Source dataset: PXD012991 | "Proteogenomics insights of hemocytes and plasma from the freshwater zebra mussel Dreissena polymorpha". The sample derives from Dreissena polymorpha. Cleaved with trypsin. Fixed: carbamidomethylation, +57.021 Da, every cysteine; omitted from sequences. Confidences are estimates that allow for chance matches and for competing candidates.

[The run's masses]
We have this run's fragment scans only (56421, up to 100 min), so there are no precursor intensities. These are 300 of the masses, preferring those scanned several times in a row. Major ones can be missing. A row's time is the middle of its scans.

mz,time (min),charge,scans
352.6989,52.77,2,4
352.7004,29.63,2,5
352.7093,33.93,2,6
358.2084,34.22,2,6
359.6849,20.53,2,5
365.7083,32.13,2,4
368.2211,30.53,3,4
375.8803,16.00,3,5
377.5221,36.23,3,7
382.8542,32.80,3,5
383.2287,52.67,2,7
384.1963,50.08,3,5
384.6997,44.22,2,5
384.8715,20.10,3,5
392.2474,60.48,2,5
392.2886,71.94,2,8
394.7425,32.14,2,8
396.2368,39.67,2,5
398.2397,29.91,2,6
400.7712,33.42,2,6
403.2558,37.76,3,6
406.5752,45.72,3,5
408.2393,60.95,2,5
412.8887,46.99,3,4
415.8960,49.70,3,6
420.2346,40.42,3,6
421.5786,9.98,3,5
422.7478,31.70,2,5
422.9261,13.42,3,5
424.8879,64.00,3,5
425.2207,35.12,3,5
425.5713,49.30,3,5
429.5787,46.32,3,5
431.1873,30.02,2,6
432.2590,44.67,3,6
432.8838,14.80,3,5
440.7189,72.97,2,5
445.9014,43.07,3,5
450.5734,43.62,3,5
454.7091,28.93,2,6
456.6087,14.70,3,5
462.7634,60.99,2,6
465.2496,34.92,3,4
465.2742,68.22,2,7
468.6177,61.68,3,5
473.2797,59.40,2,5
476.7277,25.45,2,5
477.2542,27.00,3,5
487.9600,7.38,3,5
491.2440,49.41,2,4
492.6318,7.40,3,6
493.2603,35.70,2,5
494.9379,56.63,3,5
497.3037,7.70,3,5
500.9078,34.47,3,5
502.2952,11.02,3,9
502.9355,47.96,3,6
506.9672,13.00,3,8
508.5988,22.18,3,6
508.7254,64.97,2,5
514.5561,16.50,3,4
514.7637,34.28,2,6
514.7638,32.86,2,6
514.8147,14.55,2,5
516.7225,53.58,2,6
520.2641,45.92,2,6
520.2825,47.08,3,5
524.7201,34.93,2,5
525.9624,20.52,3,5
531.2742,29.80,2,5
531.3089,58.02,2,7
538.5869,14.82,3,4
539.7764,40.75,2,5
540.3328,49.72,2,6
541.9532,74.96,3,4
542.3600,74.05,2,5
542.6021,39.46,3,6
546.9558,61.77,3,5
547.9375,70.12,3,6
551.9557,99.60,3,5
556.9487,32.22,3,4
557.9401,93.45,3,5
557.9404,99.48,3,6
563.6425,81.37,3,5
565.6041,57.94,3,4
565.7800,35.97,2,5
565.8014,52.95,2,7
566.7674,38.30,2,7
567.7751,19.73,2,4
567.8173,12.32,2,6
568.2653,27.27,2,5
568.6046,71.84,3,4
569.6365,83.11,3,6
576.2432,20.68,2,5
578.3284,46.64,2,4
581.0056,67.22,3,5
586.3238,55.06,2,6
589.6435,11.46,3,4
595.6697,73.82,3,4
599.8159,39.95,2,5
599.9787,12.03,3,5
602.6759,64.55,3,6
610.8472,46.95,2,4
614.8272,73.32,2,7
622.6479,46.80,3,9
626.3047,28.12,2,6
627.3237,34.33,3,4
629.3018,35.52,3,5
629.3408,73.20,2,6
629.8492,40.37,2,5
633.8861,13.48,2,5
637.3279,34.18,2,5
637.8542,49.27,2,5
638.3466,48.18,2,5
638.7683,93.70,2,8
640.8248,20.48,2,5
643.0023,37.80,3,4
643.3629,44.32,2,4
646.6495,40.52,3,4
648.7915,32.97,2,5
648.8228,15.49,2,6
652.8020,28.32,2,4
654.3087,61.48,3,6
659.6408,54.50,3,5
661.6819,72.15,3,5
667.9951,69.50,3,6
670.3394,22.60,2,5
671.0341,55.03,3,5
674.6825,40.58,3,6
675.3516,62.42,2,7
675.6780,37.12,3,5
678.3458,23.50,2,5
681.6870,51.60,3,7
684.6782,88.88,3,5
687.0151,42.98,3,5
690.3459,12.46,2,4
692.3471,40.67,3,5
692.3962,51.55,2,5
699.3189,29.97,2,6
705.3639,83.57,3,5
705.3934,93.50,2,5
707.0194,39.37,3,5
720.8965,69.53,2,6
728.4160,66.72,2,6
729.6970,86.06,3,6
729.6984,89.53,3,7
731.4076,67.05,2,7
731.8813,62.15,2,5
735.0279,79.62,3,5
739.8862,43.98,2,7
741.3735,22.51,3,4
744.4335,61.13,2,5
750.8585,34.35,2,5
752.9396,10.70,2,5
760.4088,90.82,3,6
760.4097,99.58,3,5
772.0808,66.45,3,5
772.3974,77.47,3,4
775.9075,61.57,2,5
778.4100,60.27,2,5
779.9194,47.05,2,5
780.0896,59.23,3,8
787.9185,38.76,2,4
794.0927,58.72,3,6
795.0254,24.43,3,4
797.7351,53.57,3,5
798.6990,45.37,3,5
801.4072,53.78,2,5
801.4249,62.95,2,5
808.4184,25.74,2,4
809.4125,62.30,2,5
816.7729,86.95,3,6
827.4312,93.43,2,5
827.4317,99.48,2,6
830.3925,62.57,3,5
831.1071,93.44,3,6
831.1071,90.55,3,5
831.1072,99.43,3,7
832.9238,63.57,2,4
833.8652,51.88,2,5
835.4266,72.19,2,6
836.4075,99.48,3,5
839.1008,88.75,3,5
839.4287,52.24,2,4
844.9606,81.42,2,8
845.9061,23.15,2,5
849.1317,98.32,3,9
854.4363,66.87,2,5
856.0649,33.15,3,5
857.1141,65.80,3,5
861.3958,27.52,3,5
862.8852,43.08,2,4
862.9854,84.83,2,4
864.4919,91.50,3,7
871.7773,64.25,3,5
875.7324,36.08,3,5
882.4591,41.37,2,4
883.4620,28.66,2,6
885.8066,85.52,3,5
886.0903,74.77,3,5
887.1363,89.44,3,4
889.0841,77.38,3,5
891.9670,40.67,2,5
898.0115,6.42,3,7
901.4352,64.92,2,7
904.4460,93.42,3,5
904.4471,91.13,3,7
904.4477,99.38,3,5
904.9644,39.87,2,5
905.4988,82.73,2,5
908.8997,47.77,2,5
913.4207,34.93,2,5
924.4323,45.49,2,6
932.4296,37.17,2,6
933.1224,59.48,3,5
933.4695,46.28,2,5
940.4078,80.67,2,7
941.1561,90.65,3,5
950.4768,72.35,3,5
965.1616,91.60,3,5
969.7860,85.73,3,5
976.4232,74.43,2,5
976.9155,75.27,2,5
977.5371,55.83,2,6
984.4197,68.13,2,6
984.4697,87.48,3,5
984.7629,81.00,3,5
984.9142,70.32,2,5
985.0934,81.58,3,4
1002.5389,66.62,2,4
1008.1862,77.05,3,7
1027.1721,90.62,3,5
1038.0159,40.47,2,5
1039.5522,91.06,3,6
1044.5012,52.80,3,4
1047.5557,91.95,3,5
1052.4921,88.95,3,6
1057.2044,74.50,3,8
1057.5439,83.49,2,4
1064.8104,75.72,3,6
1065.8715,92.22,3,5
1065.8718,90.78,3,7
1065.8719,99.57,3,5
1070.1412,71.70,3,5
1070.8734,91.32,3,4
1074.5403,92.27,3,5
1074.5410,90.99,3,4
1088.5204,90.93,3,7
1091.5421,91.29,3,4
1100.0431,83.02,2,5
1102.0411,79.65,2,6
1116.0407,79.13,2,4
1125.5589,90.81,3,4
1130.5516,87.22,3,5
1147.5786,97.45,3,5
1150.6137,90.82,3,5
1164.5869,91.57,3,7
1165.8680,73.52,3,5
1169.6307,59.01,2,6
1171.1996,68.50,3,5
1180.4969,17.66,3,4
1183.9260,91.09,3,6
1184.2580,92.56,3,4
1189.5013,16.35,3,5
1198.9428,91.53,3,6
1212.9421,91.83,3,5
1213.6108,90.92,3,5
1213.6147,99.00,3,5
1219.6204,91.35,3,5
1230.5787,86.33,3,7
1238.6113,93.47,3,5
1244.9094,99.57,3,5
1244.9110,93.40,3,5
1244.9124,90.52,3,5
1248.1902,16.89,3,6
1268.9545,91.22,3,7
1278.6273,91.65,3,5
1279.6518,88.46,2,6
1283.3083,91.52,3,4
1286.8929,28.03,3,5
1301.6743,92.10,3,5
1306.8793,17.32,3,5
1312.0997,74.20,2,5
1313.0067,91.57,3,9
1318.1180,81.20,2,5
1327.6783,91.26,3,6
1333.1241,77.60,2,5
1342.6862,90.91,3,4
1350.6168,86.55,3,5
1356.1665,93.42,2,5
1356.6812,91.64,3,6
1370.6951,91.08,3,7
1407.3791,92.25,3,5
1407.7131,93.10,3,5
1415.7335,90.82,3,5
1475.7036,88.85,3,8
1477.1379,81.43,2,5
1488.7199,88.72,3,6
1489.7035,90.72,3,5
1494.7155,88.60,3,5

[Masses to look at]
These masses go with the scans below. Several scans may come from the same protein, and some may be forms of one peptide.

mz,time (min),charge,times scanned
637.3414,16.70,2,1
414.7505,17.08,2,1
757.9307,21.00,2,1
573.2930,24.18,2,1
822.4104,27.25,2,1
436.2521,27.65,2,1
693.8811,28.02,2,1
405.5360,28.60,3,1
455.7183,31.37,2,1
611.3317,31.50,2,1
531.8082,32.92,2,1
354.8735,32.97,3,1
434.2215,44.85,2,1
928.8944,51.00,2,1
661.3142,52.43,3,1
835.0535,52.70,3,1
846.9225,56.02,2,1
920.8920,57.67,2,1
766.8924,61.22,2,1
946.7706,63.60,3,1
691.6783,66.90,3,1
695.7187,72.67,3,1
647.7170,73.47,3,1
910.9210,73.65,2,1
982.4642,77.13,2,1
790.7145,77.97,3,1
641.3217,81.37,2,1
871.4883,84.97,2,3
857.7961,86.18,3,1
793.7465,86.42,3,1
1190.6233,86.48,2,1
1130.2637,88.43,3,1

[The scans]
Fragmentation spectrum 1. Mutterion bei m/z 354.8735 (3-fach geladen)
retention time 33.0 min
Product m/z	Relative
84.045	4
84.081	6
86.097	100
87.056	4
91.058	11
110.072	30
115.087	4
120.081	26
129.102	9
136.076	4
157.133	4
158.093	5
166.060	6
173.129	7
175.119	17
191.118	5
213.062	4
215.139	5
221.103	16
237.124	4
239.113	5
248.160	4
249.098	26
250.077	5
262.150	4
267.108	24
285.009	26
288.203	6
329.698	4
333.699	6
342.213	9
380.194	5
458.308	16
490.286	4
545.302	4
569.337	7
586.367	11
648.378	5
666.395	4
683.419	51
Best candidate: LEHPQGLLR [99%]
Assigned peaks: L/I immonium at 86.097; y6 at 683.419; H immonium at 110.072; int EH-H2O at 249.098; int EH at 267.108; y1 at 175.119; y4 at 458.308; y5 at 586.367; y6^2 at 342.213; y5-NH3 at 569.337; y6-NH3^2 at 333.699; y2 at 288.203; b3 at 380.194; int EH-CO at 239.113; y1-NH3 at 158.093; a2 at 215.139; E-H2O immonium at 84.045; y6-NH3 at 666.395

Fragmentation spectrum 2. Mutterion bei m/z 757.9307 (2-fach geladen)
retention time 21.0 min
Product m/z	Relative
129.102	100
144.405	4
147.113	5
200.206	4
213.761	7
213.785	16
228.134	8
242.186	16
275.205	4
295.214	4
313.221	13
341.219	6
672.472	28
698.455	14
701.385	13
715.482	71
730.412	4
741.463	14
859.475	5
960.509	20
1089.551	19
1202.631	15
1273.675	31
Best candidate: LKALETENNNLKK [99%]
Assigned peaks: y1-H2O at 129.102; y11 at 1273.675; y8 at 960.509; y9 at 1089.551; b2 at 242.186; y10 at 1202.631; b3 at 313.221; y12^2 at 701.385; y7 at 859.475; y1 at 147.113; y6 at 730.412; b3-H2O at 295.214; y2 at 275.205

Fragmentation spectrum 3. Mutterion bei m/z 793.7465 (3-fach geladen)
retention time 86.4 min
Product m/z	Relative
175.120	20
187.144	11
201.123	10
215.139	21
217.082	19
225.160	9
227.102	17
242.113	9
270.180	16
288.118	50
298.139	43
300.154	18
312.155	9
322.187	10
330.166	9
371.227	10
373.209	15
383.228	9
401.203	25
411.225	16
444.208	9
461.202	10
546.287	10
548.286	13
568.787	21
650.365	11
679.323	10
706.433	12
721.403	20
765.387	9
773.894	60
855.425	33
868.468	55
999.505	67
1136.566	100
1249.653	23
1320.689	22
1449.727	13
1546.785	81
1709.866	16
Best candidate: GVITDAIYPEAIHMFATNLFR [99%]
Assigned peaks: y9 at 1136.566; y13 at 1546.785; y8 at 999.505; y13^2 at 773.894; y7 at 868.468; int TDA at 288.118; int PEA at 298.139; y14^2 at 855.425; int ITDA at 401.203; y10 at 1249.653; y11 at 1320.689; int IT at 215.139; y9^2 at 568.787; y1 at 175.120; y6 at 721.403; int TD at 217.082; int DAI at 300.154; int PE at 227.102; b3 at 270.180; int PEAI at 411.225; y12 at 1449.727; int PEAIH at 548.286; y5 at 650.365; int IT-CO at 187.144; int YPEA at 461.202; b4 at 371.227; int PEAIHM at 679.323; y2 at 322.187; int ITD at 330.166; int ITD-H2O at 312.155; y13-NH3^2 at 765.387

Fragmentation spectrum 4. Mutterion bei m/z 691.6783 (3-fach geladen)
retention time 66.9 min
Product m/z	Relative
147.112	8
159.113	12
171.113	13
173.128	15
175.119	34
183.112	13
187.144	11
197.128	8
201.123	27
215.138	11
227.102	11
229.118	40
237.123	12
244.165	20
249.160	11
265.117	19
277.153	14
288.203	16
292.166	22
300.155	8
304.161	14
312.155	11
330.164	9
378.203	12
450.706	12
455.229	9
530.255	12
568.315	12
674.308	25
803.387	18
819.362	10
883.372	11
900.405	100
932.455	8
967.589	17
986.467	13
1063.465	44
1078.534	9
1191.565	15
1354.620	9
Best candidate: LDITYLYKYPEGSPEER [98%]
Assigned peaks: y8 at 900.405; y9 at 1063.465; b2 at 229.118; y1 at 175.119; a2 at 201.123; y6 at 674.308; int YK at 292.166; int TY at 265.117; y10 at 1191.565; int YL at 277.153; y2 at 304.161; y8^2 at 450.706; int ITY at 378.203; y4 at 530.255; int TY-CO at 237.123; int YLYK at 568.315; int IT at 215.138; int DIT-H2O at 312.155; int PE at 227.102; int IT-CO at 187.144; y8-NH3 at 883.372; int YL-CO at 249.160; int DIT at 330.164; int YKY at 455.229; y11 at 1354.620; int IT-H2O at 197.128

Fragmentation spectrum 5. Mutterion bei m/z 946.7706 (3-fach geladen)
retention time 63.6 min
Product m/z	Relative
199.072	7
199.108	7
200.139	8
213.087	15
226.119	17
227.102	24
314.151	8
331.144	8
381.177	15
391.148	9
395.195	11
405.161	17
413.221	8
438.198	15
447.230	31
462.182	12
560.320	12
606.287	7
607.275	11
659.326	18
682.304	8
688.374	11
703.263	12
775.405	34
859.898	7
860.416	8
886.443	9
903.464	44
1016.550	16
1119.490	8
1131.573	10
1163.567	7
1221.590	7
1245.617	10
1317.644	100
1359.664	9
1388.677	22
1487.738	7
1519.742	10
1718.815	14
Best candidate: not identified

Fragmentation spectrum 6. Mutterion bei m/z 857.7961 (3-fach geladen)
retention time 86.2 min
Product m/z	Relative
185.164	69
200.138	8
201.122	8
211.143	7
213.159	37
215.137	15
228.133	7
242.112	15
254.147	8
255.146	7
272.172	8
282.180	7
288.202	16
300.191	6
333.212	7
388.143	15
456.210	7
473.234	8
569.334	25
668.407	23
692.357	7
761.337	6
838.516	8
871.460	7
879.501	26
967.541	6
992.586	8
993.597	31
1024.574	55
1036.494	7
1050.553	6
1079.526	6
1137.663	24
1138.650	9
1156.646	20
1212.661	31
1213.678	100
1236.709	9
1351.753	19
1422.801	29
Best candidate: VISATFSSNEIADVLGEAVVHVVSK [99%]
Assigned peaks: a2 at 185.164; y10 at 1024.574; b2 at 213.159; y14 at 1422.801; y5 at 569.334; y11 at 1137.663; y6 at 668.407; y13 at 1351.753; y12 at 1236.709; y8 at 838.516; int IS at 201.122; b3-H2O at 282.180; y3 at 333.212; b10 at 1036.494; y20^2 at 1050.553; b3 at 300.191; y9 at 967.541

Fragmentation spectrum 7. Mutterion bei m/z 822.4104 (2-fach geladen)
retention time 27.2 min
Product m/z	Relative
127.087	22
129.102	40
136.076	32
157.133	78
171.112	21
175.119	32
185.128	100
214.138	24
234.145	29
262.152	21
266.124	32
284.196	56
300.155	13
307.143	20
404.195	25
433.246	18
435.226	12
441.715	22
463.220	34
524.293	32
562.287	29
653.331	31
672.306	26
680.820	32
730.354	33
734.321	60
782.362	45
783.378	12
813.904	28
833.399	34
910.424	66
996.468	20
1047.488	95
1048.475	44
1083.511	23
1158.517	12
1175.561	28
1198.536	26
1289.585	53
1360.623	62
Best candidate: AIVANQHQEEYVSR [99%]
Assigned peaks: b2 at 185.128; y8 at 1047.488; a2 at 157.133; y7 at 910.424; y11 at 1360.623; b3 at 284.196; y10 at 1289.585; y6 at 782.362; y12^2 at 730.354; int QH at 266.124; y4 at 524.293; y1 at 175.119; Y immonium at 136.076; y11^2 at 680.820; y5 at 653.331; parent-NH3^2 at 813.904; y9 at 1175.561; y11-NH3^2 at 672.306; int VA at 171.112; y2 at 262.152; y9-NH3 at 1158.517

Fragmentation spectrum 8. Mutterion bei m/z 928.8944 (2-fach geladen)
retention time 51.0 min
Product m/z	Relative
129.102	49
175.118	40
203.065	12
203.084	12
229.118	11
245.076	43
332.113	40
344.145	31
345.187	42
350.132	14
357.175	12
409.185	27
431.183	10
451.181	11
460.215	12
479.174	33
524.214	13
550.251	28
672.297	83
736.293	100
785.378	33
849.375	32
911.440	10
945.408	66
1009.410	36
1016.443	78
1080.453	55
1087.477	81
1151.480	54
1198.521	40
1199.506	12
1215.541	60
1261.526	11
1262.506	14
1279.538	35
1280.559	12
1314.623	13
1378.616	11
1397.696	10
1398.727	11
Best candidate: FSDEVQAACLPDDSM[Oxidation]R [99%]
Assigned peaks: y6 at 736.293; y6-CH4SO at 672.297; y10-CH4SO at 1087.477; y9-CH4SO at 1016.443; y8-CH4SO at 945.408; y11-CH4SO at 1215.541; y9 at 1080.453; y10 at 1151.480; y3-CH4SO at 345.187; y1 at 175.118; y8 at 1009.410; y11 at 1279.538; y7-CH4SO at 785.378; b4 at 479.174; y7 at 849.375; int DEV at 344.145; y3 at 409.185; b3 at 350.132; y11-NH3 at 1262.506; y4 at 524.214; int EVQ at 357.175; y4-CH4SO at 460.215; a4 at 451.181; y11-H2O at 1261.526; y12 at 1378.616

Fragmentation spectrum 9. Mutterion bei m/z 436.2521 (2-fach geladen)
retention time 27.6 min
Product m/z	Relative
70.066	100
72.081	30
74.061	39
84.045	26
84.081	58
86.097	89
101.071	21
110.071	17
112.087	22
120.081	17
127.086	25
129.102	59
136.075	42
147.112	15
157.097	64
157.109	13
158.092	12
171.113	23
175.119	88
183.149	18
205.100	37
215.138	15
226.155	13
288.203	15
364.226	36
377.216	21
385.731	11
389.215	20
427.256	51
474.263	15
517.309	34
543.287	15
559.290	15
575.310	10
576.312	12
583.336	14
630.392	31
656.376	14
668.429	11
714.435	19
Best candidate: not identified

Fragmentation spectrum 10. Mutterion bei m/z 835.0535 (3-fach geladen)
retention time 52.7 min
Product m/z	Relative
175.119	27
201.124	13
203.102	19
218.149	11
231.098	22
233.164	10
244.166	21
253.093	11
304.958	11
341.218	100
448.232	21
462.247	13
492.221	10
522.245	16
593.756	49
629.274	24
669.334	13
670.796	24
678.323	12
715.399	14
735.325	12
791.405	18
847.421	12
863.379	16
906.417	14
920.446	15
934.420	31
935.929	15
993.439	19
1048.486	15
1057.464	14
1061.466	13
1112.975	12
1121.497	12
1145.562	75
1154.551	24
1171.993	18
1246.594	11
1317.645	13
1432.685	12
Best candidate: GRYDGWQAHDATPQELSEGVMR [99%]
Assigned peaks: y10 at 1145.562; b10^2 at 593.756; b8 at 934.420; y1 at 175.119; b12-H2O^2 at 670.796; b11^2 at 629.274; y7 at 791.405; b7 at 863.379; y8 at 920.446; a8 at 906.417; int LS at 201.124; y4 at 462.247; y12 at 1317.645; y6 at 678.323; y13 at 1432.685; b6 at 735.325; int HD at 253.093; y11 at 1246.594; b4 at 492.221

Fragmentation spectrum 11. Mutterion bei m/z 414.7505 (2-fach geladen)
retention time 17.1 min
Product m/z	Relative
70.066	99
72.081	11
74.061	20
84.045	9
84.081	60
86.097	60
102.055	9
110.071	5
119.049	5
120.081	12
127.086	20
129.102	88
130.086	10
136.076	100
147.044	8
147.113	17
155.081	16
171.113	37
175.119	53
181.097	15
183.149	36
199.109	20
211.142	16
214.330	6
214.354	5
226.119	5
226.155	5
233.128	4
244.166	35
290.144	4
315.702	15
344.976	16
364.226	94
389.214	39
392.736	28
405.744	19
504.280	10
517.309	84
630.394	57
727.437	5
Best candidate: TPLKVDR [99%]
Assigned peaks: P immonium at 70.066; y6^2 at 364.226; y4 at 517.309; L/I immonium at 86.097; K-NH3 immonium at 84.081; y5 at 630.394; y1 at 175.119; y3 at 389.214; a2 at 171.113; int PL-CO at 183.149; a1 at 74.061; b2 at 199.109; parent-H2O^2 at 405.744; int PL at 211.142; y5^2 at 315.702; b2-H2O at 181.097; V immonium at 72.081; y2 at 290.144

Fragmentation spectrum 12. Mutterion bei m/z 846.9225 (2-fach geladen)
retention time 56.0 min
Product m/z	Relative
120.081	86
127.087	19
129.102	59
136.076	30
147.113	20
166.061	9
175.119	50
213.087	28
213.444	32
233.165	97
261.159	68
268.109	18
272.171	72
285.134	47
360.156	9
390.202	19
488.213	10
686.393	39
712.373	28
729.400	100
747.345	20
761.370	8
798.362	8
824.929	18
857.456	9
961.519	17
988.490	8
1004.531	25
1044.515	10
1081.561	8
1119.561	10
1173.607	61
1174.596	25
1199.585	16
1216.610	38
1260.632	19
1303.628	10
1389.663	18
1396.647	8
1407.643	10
Best candidate: FLESPDFQPNTAK[Carbamyl]R [90%]
Assigned peaks: y6 at 729.400; a2 at 233.165; F immonium at 120.081; b2 at 261.159; y1 at 175.119; y10 at 1216.610; y6-NH3 at 712.373; int PD at 213.087; y8 at 1004.531; b3 at 390.202; y10-NH3 at 1199.585; int PDFQ at 488.213; y9 at 1119.561; y11 at 1303.628; y7 at 857.456; int PDF at 360.156

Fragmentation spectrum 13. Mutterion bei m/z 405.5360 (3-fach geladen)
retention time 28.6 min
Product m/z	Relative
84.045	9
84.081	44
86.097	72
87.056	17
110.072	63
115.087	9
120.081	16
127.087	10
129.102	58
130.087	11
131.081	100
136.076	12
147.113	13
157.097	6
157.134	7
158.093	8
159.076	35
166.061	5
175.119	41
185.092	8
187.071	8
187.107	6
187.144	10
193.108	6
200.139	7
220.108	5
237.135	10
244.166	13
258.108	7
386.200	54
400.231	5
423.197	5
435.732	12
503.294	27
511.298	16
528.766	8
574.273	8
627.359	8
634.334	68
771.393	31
Best candidate: SAADVHMNTLR [99%]
Assigned peaks: a2 at 131.081; L/I immonium at 86.097; y5 at 634.334; H immonium at 110.072; y6^2 at 386.200; y1 at 175.119; b2 at 159.076; y6 at 771.393; y4 at 503.294; N immonium at 87.056; y7^2 at 435.732; int VH at 237.135; y1-NH3 at 158.093; int AD at 187.071; y9^2 at 528.766; int AAD at 258.108; int ADVH at 423.197

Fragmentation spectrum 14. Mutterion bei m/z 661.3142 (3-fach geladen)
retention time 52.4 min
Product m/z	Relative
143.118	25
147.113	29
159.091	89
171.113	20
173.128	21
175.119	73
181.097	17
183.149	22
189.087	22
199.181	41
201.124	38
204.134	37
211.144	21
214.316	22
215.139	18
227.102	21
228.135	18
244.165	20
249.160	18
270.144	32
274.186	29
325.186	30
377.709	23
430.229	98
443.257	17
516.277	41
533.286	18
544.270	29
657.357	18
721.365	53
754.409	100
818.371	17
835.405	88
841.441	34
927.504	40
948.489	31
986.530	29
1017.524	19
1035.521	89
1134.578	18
Best candidate: YKYQEDQWSPLNPEGK [90%]
Assigned peaks: y7 at 754.409; y4 at 430.229; W immonium at 159.091; y2 at 204.134; y8 at 841.441; int PLN at 325.186; y5 at 544.270; y1 at 147.113; y7^2 at 377.709; y6 at 657.357

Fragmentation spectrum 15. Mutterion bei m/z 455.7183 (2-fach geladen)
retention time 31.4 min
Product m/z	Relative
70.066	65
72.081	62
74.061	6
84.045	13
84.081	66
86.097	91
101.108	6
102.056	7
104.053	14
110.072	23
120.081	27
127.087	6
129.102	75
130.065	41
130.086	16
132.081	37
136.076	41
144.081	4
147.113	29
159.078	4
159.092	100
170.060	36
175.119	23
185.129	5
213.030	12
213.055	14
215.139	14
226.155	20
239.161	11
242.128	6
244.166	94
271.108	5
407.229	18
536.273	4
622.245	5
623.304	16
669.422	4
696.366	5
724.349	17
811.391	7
Best candidate: WTSEYPK [99%]
Assigned peaks: W immonium at 159.092; y2 at 244.166; y1-H2O at 129.102; K-NH3 immonium at 84.081; P immonium at 70.066; Y immonium at 136.076; y1 at 147.113; y2-H2O at 226.155; y3 at 407.229; y6 at 724.349; y5 at 623.304; y1-NH3 at 130.086; E-H2O immonium at 84.045; E immonium at 102.056; T immonium at 74.061; K immonium at 101.108; y4 at 536.273

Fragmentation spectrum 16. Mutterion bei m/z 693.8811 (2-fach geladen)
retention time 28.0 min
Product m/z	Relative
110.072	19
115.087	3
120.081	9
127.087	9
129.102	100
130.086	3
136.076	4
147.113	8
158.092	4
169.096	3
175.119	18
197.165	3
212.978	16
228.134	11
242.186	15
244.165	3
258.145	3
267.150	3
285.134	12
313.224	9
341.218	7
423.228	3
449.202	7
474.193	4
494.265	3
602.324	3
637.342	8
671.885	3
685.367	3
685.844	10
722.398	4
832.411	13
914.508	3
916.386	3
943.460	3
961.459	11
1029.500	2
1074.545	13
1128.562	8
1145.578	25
Relative to scan 2, this peptide measures about 128.10 Da lighter. Recurring here: that scan's b2, b3 and y1. Moved by the same mass: scan 2's y6 to 602.324 (y5 here), y8 to 832.411 (y7 here), y9 to 961.459 (y8 here), y10 to 1074.545 (y9 here), y11 to 1145.578 (y10 here).
Best candidate: LKALETENNNLK [98%]
Assigned peaks: y1-H2O at 129.102; y10 at 1145.578; b2 at 242.186; y7 at 832.411; y9 at 1074.545; y8 at 961.459; b3 at 313.224; y1 at 147.113; y11^2 at 637.342; y10-NH3 at 1128.562; y1-NH3 at 130.086; y5 at 602.324; parent-NH3^2 at 685.367

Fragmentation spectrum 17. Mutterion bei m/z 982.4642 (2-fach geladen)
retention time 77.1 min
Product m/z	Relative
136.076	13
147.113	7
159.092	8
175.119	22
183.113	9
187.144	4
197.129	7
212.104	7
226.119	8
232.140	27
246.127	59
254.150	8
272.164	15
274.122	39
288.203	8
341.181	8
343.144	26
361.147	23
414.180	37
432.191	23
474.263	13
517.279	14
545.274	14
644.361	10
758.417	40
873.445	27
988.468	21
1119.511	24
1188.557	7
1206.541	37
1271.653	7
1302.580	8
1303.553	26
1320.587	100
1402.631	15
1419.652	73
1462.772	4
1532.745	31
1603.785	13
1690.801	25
Best candidate: CLSALVNSMDDNGLLEGR [99%]
Assigned peaks: y12 at 1320.587; y13 at 1419.652; a2 at 246.127; y7 at 758.417; b2 at 274.122; y11 at 1206.541; b4-H2O at 414.180; y14 at 1532.745; y8 at 873.445; y2 at 232.140; b3-H2O at 343.144; y16 at 1690.801; y10 at 1119.511; b4 at 432.191; y1 at 175.119; y9 at 988.468; y13-NH3 at 1402.631; b5 at 545.274; a5 at 517.279; y4 at 474.263; y15 at 1603.785; y12-H2O at 1302.580

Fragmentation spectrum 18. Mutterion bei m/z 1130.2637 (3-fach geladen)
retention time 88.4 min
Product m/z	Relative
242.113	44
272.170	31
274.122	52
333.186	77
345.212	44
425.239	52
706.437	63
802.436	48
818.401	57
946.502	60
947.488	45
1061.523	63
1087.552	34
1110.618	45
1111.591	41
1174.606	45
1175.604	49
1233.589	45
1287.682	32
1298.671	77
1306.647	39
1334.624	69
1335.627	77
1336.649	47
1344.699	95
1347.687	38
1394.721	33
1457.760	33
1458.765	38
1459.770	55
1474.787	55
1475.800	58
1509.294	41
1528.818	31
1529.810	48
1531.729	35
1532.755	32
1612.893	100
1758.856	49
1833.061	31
Best candidate: ARPWNFGQFETPVLDVALGLLDKGELADTGR as its M+3 isotope [90%]
Assigned peaks: y13 at 1344.699; y25-H2O^2 at 1298.671; b11 iso1 at 1335.627; y3 at 333.186; b11 at 1334.624; y10 at 1061.523; y9 at 946.502; y8 at 818.401; int PVLD at 425.239; y11 iso1 at 1175.604; b15 at 1758.856; y15 iso1 at 1529.810; y11 at 1174.606; b10 at 1233.589; y12 at 1287.682; y15 at 1528.818

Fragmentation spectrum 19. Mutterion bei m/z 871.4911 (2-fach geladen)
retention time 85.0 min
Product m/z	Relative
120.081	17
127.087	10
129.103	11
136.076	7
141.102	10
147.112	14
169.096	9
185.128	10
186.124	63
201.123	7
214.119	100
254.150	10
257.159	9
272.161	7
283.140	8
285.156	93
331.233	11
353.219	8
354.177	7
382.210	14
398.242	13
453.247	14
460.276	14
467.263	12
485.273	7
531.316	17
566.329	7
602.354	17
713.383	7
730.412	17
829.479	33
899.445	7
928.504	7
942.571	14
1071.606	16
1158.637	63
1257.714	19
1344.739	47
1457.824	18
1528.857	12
Best candidate: no peptide assigned

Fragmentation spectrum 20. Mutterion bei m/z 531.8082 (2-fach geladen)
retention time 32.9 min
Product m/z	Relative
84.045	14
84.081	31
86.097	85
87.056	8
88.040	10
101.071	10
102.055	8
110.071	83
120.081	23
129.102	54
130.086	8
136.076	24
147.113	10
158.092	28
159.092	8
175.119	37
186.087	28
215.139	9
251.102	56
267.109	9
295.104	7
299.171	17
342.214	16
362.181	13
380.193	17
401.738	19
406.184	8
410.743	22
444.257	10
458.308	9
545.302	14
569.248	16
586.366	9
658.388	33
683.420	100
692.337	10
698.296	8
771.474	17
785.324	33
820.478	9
Same neutral mass as scan 1, in a different charge state and at about the same time. The peaks in common include that scan's b3, y1, y4, y5, y6 and y6^2.
Best candidate: LEHPQGLLR [99%]
Assigned peaks: y6 at 683.420; L/I immonium at 86.097; H immonium at 110.071; y1 at 175.119; y1-NH3 at 158.092; int QG at 186.087; y7^2 at 410.743; b3 at 380.193; int QGL at 299.171; y6^2 at 342.214; E-H2O immonium at 84.045; b3-H2O at 362.181; Q immonium at 101.071; a2 at 215.139; int EH at 267.109; y7 at 820.478; y4 at 458.308; y5 at 586.366; E immonium at 102.055
Looks chimeric with: DYSEYACR, 2+, precursor 532.21. Ions: y3 at 406.184; y4 at 569.248; y5 at 698.296; y6 at 785.324

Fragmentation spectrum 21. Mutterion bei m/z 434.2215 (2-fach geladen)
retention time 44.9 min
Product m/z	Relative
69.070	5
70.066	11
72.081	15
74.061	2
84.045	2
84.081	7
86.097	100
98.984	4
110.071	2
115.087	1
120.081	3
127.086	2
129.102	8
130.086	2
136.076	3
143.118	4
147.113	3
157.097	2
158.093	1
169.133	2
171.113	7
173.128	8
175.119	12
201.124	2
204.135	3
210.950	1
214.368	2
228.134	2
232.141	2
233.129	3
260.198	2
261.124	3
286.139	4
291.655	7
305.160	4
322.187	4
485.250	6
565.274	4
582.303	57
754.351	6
Best candidate: IGDPYFR [99%]
Assigned peaks: L/I immonium at 86.097; y4 at 582.303; y1 at 175.119; P immonium at 70.066; y4^2 at 291.655; b2 at 171.113; y3 at 485.250; y6 at 754.351; y4-NH3 at 565.274; y2-NH3 at 305.160; y2 at 322.187; a2 at 143.118; b3 at 286.139; Y immonium at 136.076; F immonium at 120.081; int PY at 261.124; int PY-CO at 233.129; y1-NH3 at 158.093

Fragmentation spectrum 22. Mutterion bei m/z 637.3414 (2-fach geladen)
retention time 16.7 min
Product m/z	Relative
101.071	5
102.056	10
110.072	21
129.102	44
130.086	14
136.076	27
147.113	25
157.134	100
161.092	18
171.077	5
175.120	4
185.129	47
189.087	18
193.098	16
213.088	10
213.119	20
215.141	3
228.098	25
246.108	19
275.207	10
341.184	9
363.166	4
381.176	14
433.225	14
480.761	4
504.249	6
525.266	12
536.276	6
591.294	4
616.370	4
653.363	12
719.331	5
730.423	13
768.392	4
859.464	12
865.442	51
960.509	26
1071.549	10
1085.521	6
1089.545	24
Compared with scan 2, this peptide measures about 241.18 Da lighter. Shared peaks include that scan's y1, y2, y6, y7, y8 and y9.
Best candidate: ALETENNNLKK [99%]
Assigned peaks: a2 at 157.134; b2 at 185.129; y1-H2O at 129.102; y8 at 960.509; y1 at 147.113; y9 at 1089.545; y1-NH3 at 130.086; y6 at 730.423; y7 at 859.464; y2 at 275.207; y9-H2O at 1071.549; E immonium at 102.056; y9-H2O^2 at 536.276; y5 at 616.370; y8^2 at 480.761

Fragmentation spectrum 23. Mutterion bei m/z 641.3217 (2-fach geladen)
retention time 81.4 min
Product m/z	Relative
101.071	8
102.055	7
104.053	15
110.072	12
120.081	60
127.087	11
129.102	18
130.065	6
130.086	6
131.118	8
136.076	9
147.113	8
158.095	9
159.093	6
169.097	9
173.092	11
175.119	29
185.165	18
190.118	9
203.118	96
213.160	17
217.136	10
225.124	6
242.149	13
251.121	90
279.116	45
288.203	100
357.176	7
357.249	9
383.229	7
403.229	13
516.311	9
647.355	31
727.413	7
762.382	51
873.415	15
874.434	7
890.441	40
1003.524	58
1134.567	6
Best candidate: FMLQDMIDLR [99%]
Assigned peaks: y2 at 288.203; a2 at 251.121; F immonium at 120.081; y8 at 1003.524; y6 at 762.382; b2 at 279.116; y7 at 890.441; y5 at 647.355; y1 at 175.119; M immonium at 104.053; y7-NH3 at 873.415; y3 at 403.229; int LQ at 242.149; y1-NH3 at 158.095; y4 at 516.311; Q immonium at 101.071; int LQD at 357.176; y9 at 1134.567

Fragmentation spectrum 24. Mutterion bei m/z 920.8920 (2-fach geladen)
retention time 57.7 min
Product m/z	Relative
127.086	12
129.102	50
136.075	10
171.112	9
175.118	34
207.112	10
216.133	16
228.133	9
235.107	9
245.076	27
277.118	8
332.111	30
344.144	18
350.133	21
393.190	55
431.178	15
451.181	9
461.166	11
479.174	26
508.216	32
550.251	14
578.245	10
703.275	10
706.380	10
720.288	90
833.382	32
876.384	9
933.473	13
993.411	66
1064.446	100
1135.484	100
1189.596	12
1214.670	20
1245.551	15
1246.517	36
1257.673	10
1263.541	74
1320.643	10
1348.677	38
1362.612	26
Against scan 8, this peptide measures about 16.00 Da lighter. Recurring here: that scan's b3, b4 and y1. Moved by the same mass: scan 8's y3 to 393.190, y4 to 508.216, y7 to 833.382, y8 to 993.411, y9 to 1064.446.
Best candidate: FSDEVQAACLPDDSMR [99%]
Assigned peaks: y10 at 1135.484; y9 at 1064.446; y11 at 1263.541; y8 at 993.411; y3 at 393.190; y11-NH3 at 1246.517; y1 at 175.118; y4 at 508.216; y7 at 833.382; int DE at 245.076; y12 at 1362.612; b4 at 479.174; b3 at 350.133; int DEV at 344.144; int SDEV at 431.178; a5 at 550.251; b4-H2O at 461.166; y6-NH3 at 703.275; b5 at 578.245; a2 at 207.112; int VQ at 228.133; a4 at 451.181; b2 at 235.107

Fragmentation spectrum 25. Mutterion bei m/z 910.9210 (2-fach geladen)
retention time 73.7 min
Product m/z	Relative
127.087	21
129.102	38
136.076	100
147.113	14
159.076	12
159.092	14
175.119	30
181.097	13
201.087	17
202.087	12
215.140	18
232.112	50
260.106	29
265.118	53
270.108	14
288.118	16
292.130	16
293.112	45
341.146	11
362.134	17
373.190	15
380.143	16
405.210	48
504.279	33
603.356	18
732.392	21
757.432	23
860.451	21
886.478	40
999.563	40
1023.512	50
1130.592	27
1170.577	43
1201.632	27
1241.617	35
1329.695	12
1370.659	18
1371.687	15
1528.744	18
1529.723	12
Best candidate: YESAEAFYQEVVSGNK [99%]
Assigned peaks: Y immonium at 136.076; a2 at 265.118; y9 at 1023.512; y4 at 405.210; b2 at 293.112; y10 at 1170.577; y1-H2O at 129.102; y11 at 1241.617; y5 at 504.279; y8 at 860.451; y7 at 732.392; y12 at 1370.659; y6 at 603.356; y14 at 1528.744; int AE at 201.087; b3-H2O at 362.134; b3 at 380.143; int YQ at 292.130; int ESA at 288.118; y1 at 147.113; int ESA-H2O at 270.108; int SA at 159.076

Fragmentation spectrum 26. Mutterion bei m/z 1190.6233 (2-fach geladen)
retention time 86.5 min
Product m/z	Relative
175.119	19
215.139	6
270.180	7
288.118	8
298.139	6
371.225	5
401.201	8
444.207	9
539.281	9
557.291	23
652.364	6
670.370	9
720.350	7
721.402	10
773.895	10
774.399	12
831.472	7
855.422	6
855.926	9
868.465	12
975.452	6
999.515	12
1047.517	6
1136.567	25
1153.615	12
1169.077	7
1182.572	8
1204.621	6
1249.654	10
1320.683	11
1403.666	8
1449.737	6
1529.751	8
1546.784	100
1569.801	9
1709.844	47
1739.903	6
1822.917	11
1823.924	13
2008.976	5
Best candidate: GVITDAIYPEAIHMFATNLFR as its M+1 isotope [90%]
Assigned peaks: y13 at 1546.784; y14 at 1709.844; y9 at 1136.567; b6 at 557.291; y1 at 175.119; y15 iso1 at 1823.924; y8 at 999.515; y13^2 iso1 at 774.399; y7 at 868.465; y11 at 1320.683; y15 at 1822.917; y10 at 1249.654; y13^2 at 773.895; y6 at 721.402; b6-H2O at 539.281; y14^2 iso1 at 855.926; b7 at 670.370; int TDA at 288.118; int ITDA at 401.201; y13-NH3 at 1529.751; b3 at 270.180; y14^2 at 855.422; int IT at 215.139; int PEA at 298.139; b7-H2O at 652.364; y12 at 1449.737; b4 at 371.225; y17 at 2008.976

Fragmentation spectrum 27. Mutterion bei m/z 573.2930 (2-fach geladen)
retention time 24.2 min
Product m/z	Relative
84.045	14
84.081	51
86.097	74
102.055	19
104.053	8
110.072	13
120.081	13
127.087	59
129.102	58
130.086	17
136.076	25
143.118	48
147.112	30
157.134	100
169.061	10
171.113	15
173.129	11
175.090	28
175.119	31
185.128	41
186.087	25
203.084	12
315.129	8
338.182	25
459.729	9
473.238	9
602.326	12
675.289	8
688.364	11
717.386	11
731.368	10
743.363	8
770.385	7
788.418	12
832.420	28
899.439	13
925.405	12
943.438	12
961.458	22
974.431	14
Compared with scan 22, the neutral mass is about 128.10 Da lighter. Recurring here: scan 22's b2 and y1. Moved by the same mass: scan 22's y6 to 602.326 (y5 here), y7 to 731.368 (y6 here), y8 to 832.420 (y7 here), y9 to 961.458 (y8 here).
Best candidate: ALETENNNLK [99%]
Assigned peaks: a2 at 157.134; L/I immonium at 86.097; y1-H2O at 129.102; K-NH3 immonium at 84.081; b2 at 185.128; y1 at 147.112; y7 at 832.420; y8 at 961.458; E immonium at 102.055; y1-NH3 at 130.086; E-H2O immonium at 84.045; y5 at 602.326; y6 at 731.368

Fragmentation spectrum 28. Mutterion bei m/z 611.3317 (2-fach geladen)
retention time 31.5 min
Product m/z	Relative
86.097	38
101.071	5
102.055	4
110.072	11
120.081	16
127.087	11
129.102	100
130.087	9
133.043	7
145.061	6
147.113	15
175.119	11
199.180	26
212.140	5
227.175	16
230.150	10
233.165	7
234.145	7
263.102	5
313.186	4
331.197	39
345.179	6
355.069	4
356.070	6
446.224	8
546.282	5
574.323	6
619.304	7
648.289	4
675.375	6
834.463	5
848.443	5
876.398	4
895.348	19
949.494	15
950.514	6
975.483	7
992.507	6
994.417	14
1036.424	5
Best candidate: TKDFLK[Carbamyl]DPSK [75%]
Assigned peaks: y1-H2O at 129.102; y3 at 331.197; L/I immonium at 86.097; F immonium at 120.081; y1 at 147.113; b2 at 230.150; y1-NH3 at 130.087; y4 at 446.224; y2 at 234.145; y8-NH3 at 975.483; b3 at 345.179; y8 at 992.507; b2-H2O at 212.140; y3-H2O at 313.186

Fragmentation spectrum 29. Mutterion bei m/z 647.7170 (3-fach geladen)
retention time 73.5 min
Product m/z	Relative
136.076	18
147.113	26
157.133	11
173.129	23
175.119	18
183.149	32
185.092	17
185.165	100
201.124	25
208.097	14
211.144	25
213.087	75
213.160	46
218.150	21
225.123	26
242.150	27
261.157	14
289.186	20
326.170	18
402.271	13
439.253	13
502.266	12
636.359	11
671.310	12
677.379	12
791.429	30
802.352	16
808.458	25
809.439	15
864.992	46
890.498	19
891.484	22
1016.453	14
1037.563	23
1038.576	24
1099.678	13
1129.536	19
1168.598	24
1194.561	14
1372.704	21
Best candidate: IVISDDAKDKVLEILAAK [90%]
Assigned peaks: a2 at 185.165; y16^2 at 864.992; b2 at 213.160; y1 at 147.113; y2-NH3 at 201.124; y2 at 218.150; y3 at 289.186; y10 at 1099.678; y4 at 402.271
Looks chimeric with: IQPDIGFMFVNSSDKIK, 3+, precursor 647.01. Ions: b2 at 242.150; y6 at 677.379; y7 at 791.429; y8 at 890.498; y9 at 1037.563; y10 at 1168.598

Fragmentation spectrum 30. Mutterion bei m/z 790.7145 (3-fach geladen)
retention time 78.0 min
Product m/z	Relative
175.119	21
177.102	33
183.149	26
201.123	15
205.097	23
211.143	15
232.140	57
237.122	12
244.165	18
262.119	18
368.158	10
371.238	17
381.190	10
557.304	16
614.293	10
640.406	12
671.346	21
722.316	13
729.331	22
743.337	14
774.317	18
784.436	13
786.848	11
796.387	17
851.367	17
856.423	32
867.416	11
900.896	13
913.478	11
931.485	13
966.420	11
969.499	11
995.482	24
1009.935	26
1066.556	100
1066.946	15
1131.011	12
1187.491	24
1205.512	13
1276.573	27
Best candidate: GCTRPSDWTGSVPIIEEFYR [90%]
Assigned peaks: y8 at 1066.556; y6 at 856.423; b11-H2O at 1187.491; y1 at 175.119; b7 at 774.317; y5 at 743.337; b11 at 1205.512; y7 at 969.499; y4 at 614.293

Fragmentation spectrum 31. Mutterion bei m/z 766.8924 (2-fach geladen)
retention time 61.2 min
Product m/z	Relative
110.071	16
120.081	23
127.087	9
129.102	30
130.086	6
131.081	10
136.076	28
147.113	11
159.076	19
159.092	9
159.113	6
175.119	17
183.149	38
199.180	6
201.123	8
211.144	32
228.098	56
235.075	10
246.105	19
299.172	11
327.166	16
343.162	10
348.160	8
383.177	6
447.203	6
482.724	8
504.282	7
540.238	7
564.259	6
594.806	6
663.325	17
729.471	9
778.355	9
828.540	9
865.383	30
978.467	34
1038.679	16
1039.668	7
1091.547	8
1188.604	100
Best candidate: SASVPIISDVTCQR [99%]
Assigned peaks: y10 at 1188.604; b3-H2O at 228.098; int PI-CO at 183.149; y8 at 978.467; int PI at 211.144; y7 at 865.383; b3 at 246.105; b2 at 159.076; y5 at 663.325; y1 at 175.119; b4-H2O at 327.166; a2 at 131.081; y6 at 778.355; int IS at 201.123; y9 at 1091.547; y4 at 564.259; y10^2 at 594.806

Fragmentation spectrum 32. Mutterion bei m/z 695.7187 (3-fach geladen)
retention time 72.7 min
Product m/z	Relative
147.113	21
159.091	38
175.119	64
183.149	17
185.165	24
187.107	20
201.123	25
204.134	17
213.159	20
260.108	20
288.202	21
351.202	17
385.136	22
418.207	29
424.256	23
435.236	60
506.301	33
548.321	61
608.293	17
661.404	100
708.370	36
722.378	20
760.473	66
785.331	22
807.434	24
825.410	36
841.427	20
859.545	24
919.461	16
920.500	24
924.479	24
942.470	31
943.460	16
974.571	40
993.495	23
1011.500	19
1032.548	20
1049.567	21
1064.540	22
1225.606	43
Best candidate: KVVNPGDDVSVDVVLLPYR as its M+1 isotope [99%]
Assigned peaks: y5 at 661.404; y6 at 760.473; y1 at 175.119; y4 at 548.321; y3 at 435.236; b12 at 1225.606; y8 at 974.571; b8 at 825.410; y3-NH3 at 418.207; b9 at 924.479; int VL-CO at 185.165; y7 at 859.545; b10-H2O at 993.495; b4-NH3 at 424.256; int PGDD at 385.136; int VS at 187.107; int VL at 213.159

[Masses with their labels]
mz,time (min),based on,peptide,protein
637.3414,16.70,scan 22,ALETENNNLKK,Translation elongation factor EF1B beta/delta subunit guanine nucleotide exchange domain-containing protein (A0A9D4GVE3)
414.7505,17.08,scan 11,TPLKVDR,Uncharacterized protein (A0A9D4JS11)
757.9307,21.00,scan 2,LKALETENNNLKK,Translation elongation factor EF1B beta/delta subunit guanine nucleotide exchange domain-containing protein (A0A9D4GVE3)
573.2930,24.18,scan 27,ALETENNNLK,Translation elongation factor EF1B beta/delta subunit guanine nucleotide exchange domain-containing protein (A0A9D4GVE3)
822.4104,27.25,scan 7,AIVANQHQEEYVSR,Uncharacterized protein (A0A9D4JS11)
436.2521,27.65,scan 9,unlabelled,-
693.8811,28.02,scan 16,LKALETENNNLK,Translation elongation factor EF1B beta/delta subunit guanine nucleotide exchange domain-containing protein (A0A9D4GVE3)
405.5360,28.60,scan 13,SAADVHMNTLR,beta-mannosidase (A0A9D3YNA2)
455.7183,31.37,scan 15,WTSEYPK,Transglutaminase-like domain-containing protein (A0A9D4EDV7)
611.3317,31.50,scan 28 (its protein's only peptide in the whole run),TKDFLK[Carbamyl]DPSK (uncertain),"Large ribosomal subunit protein uL10 (A0A9D4HA91), if the peptide is right (rests on one peptide)"
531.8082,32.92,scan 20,LEHPQGLLR,Uncharacterized protein (A0A9D4JS11)
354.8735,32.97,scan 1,LEHPQGLLR,Uncharacterized protein (A0A9D4JS11)
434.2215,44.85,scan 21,IGDPYFR,beta-mannosidase (A0A9D3YNA2)
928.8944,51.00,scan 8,FSDEVQAACLPDDSM[Oxidation]R,Peptidase S1 domain-containing protein (A0A9D4RDS5)
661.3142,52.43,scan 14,YKYQEDQWSPLNPEGK,Uncharacterized protein (A0A9D4JS11)
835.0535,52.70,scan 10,GRYDGWQAHDATPQELSEGVMR,Transglutaminase-like domain-containing protein (A0A9D4EDV7)
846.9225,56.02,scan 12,FLESPDFQPNTAK[Carbamyl]R,Serine/threonine protein phosphatase 2A regulatory subunit (A0A9D4L8K3)
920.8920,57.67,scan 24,FSDEVQAACLPDDSMR,Peptidase S1 domain-containing protein (A0A9D4RDS5)
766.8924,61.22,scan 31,SASVPIISDVTCQR,Peptidase S1 domain-containing protein (A0A9D4RDS5)
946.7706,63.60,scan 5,unlabelled,-
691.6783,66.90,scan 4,LDITYLYKYPEGSPEER,Transglutaminase-like domain-containing protein (A0A9D4EDV7)
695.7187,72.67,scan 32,KVVNPGDDVSVDVVLLPYR as its M+1 isotope,Transglutaminase-like domain-containing protein (A0A9D4EDV7)
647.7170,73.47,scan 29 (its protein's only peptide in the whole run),IVISDDAKDKVLEILAAK,Disease resistance R13L4/SHOC-2-like LRR domain-containing protein (A0A9D4DFC6) (rests on one peptide)
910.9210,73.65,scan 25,YESAEAFYQEVVSGNK,Translation elongation factor EF1B beta/delta subunit guanine nucleotide exchange domain-containing protein (A0A9D4GVE3)
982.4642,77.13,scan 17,CLSALVNSMDDNGLLEGR,Transglutaminase-like domain-containing protein (A0A9D4EDV7)
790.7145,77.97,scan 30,GCTRPSDWTGSVPIIEEFYR,Transglutaminase-like domain-containing protein (A0A9D4EDV7)
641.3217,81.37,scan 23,FMLQDMIDLR,Uncharacterized protein (A0A9D4JS11)
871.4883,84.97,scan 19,unlabelled,-
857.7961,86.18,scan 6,VISATFSSNEIADVLGEAVVHVVSK,Transglutaminase-like domain-containing protein (A0A9D4EDV7)
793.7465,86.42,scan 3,GVITDAIYPEAIHMFATNLFR,Serine/threonine protein phosphatase 2A regulatory subunit (A0A9D4L8K3)
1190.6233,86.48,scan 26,GVITDAIYPEAIHMFATNLFR as its M+1 isotope,Serine/threonine protein phosphatase 2A regulatory subunit (A0A9D4L8K3)
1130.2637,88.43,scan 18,ARPWNFGQFETPVLDVALGLLDKGELADTGR as its M+3 isotope,Transglutaminase-like domain-containing protein (A0A9D4EDV7)

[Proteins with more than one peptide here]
- Scans 1, 7, 11, 14, 20 and 23: 5 peptides of Uncharacterized protein (DPMN_123942, A0A9D4JS11). These scans cover residues 592-607, 959-968, 1043-1049, 1166-1179 and 1511-1519 of its 1570 residues.
- Scans 2, 16, 22, 25 and 27: 5 peptides of Translation elongation factor EF1B beta/delta subunit guanine nucleotide exchange domain-containing protein (DPMN_124029, A0A9D4GVE3). These scans cover residues 17-32 and 86-98 of its 268 residues.
- Scans 3, 12 and 26: 2 peptides of Serine/threonine protein phosphatase 2A regulatory subunit (DPMN_096078, A0A9D4L8K3). These scans cover residues 145-165 and 204-217 of its 591 residues.
- Scans 4, 6, 10, 15, 17, 18, 30 and 32: 8 peptides of Transglutaminase-like domain-containing protein (DPMN_180250, A0A9D4EDV7). These scans cover residues 226-256, 265-309, 392-413, 480-496, 688-706 and 711-735 of its 839 residues.
- Scans 8, 24 and 31: 2 peptides of Peptidase S1 domain-containing protein (DPMN_026703, A0A9D4RDS5). These scans cover residues 100-115 and 140-153 of its 230 residues.
- Scans 13 and 21: 2 peptides of beta-mannosidase (DPMN_076550, A0A9D3YNA2). These scans cover residues 55-61 and 376-386 of its 923 residues.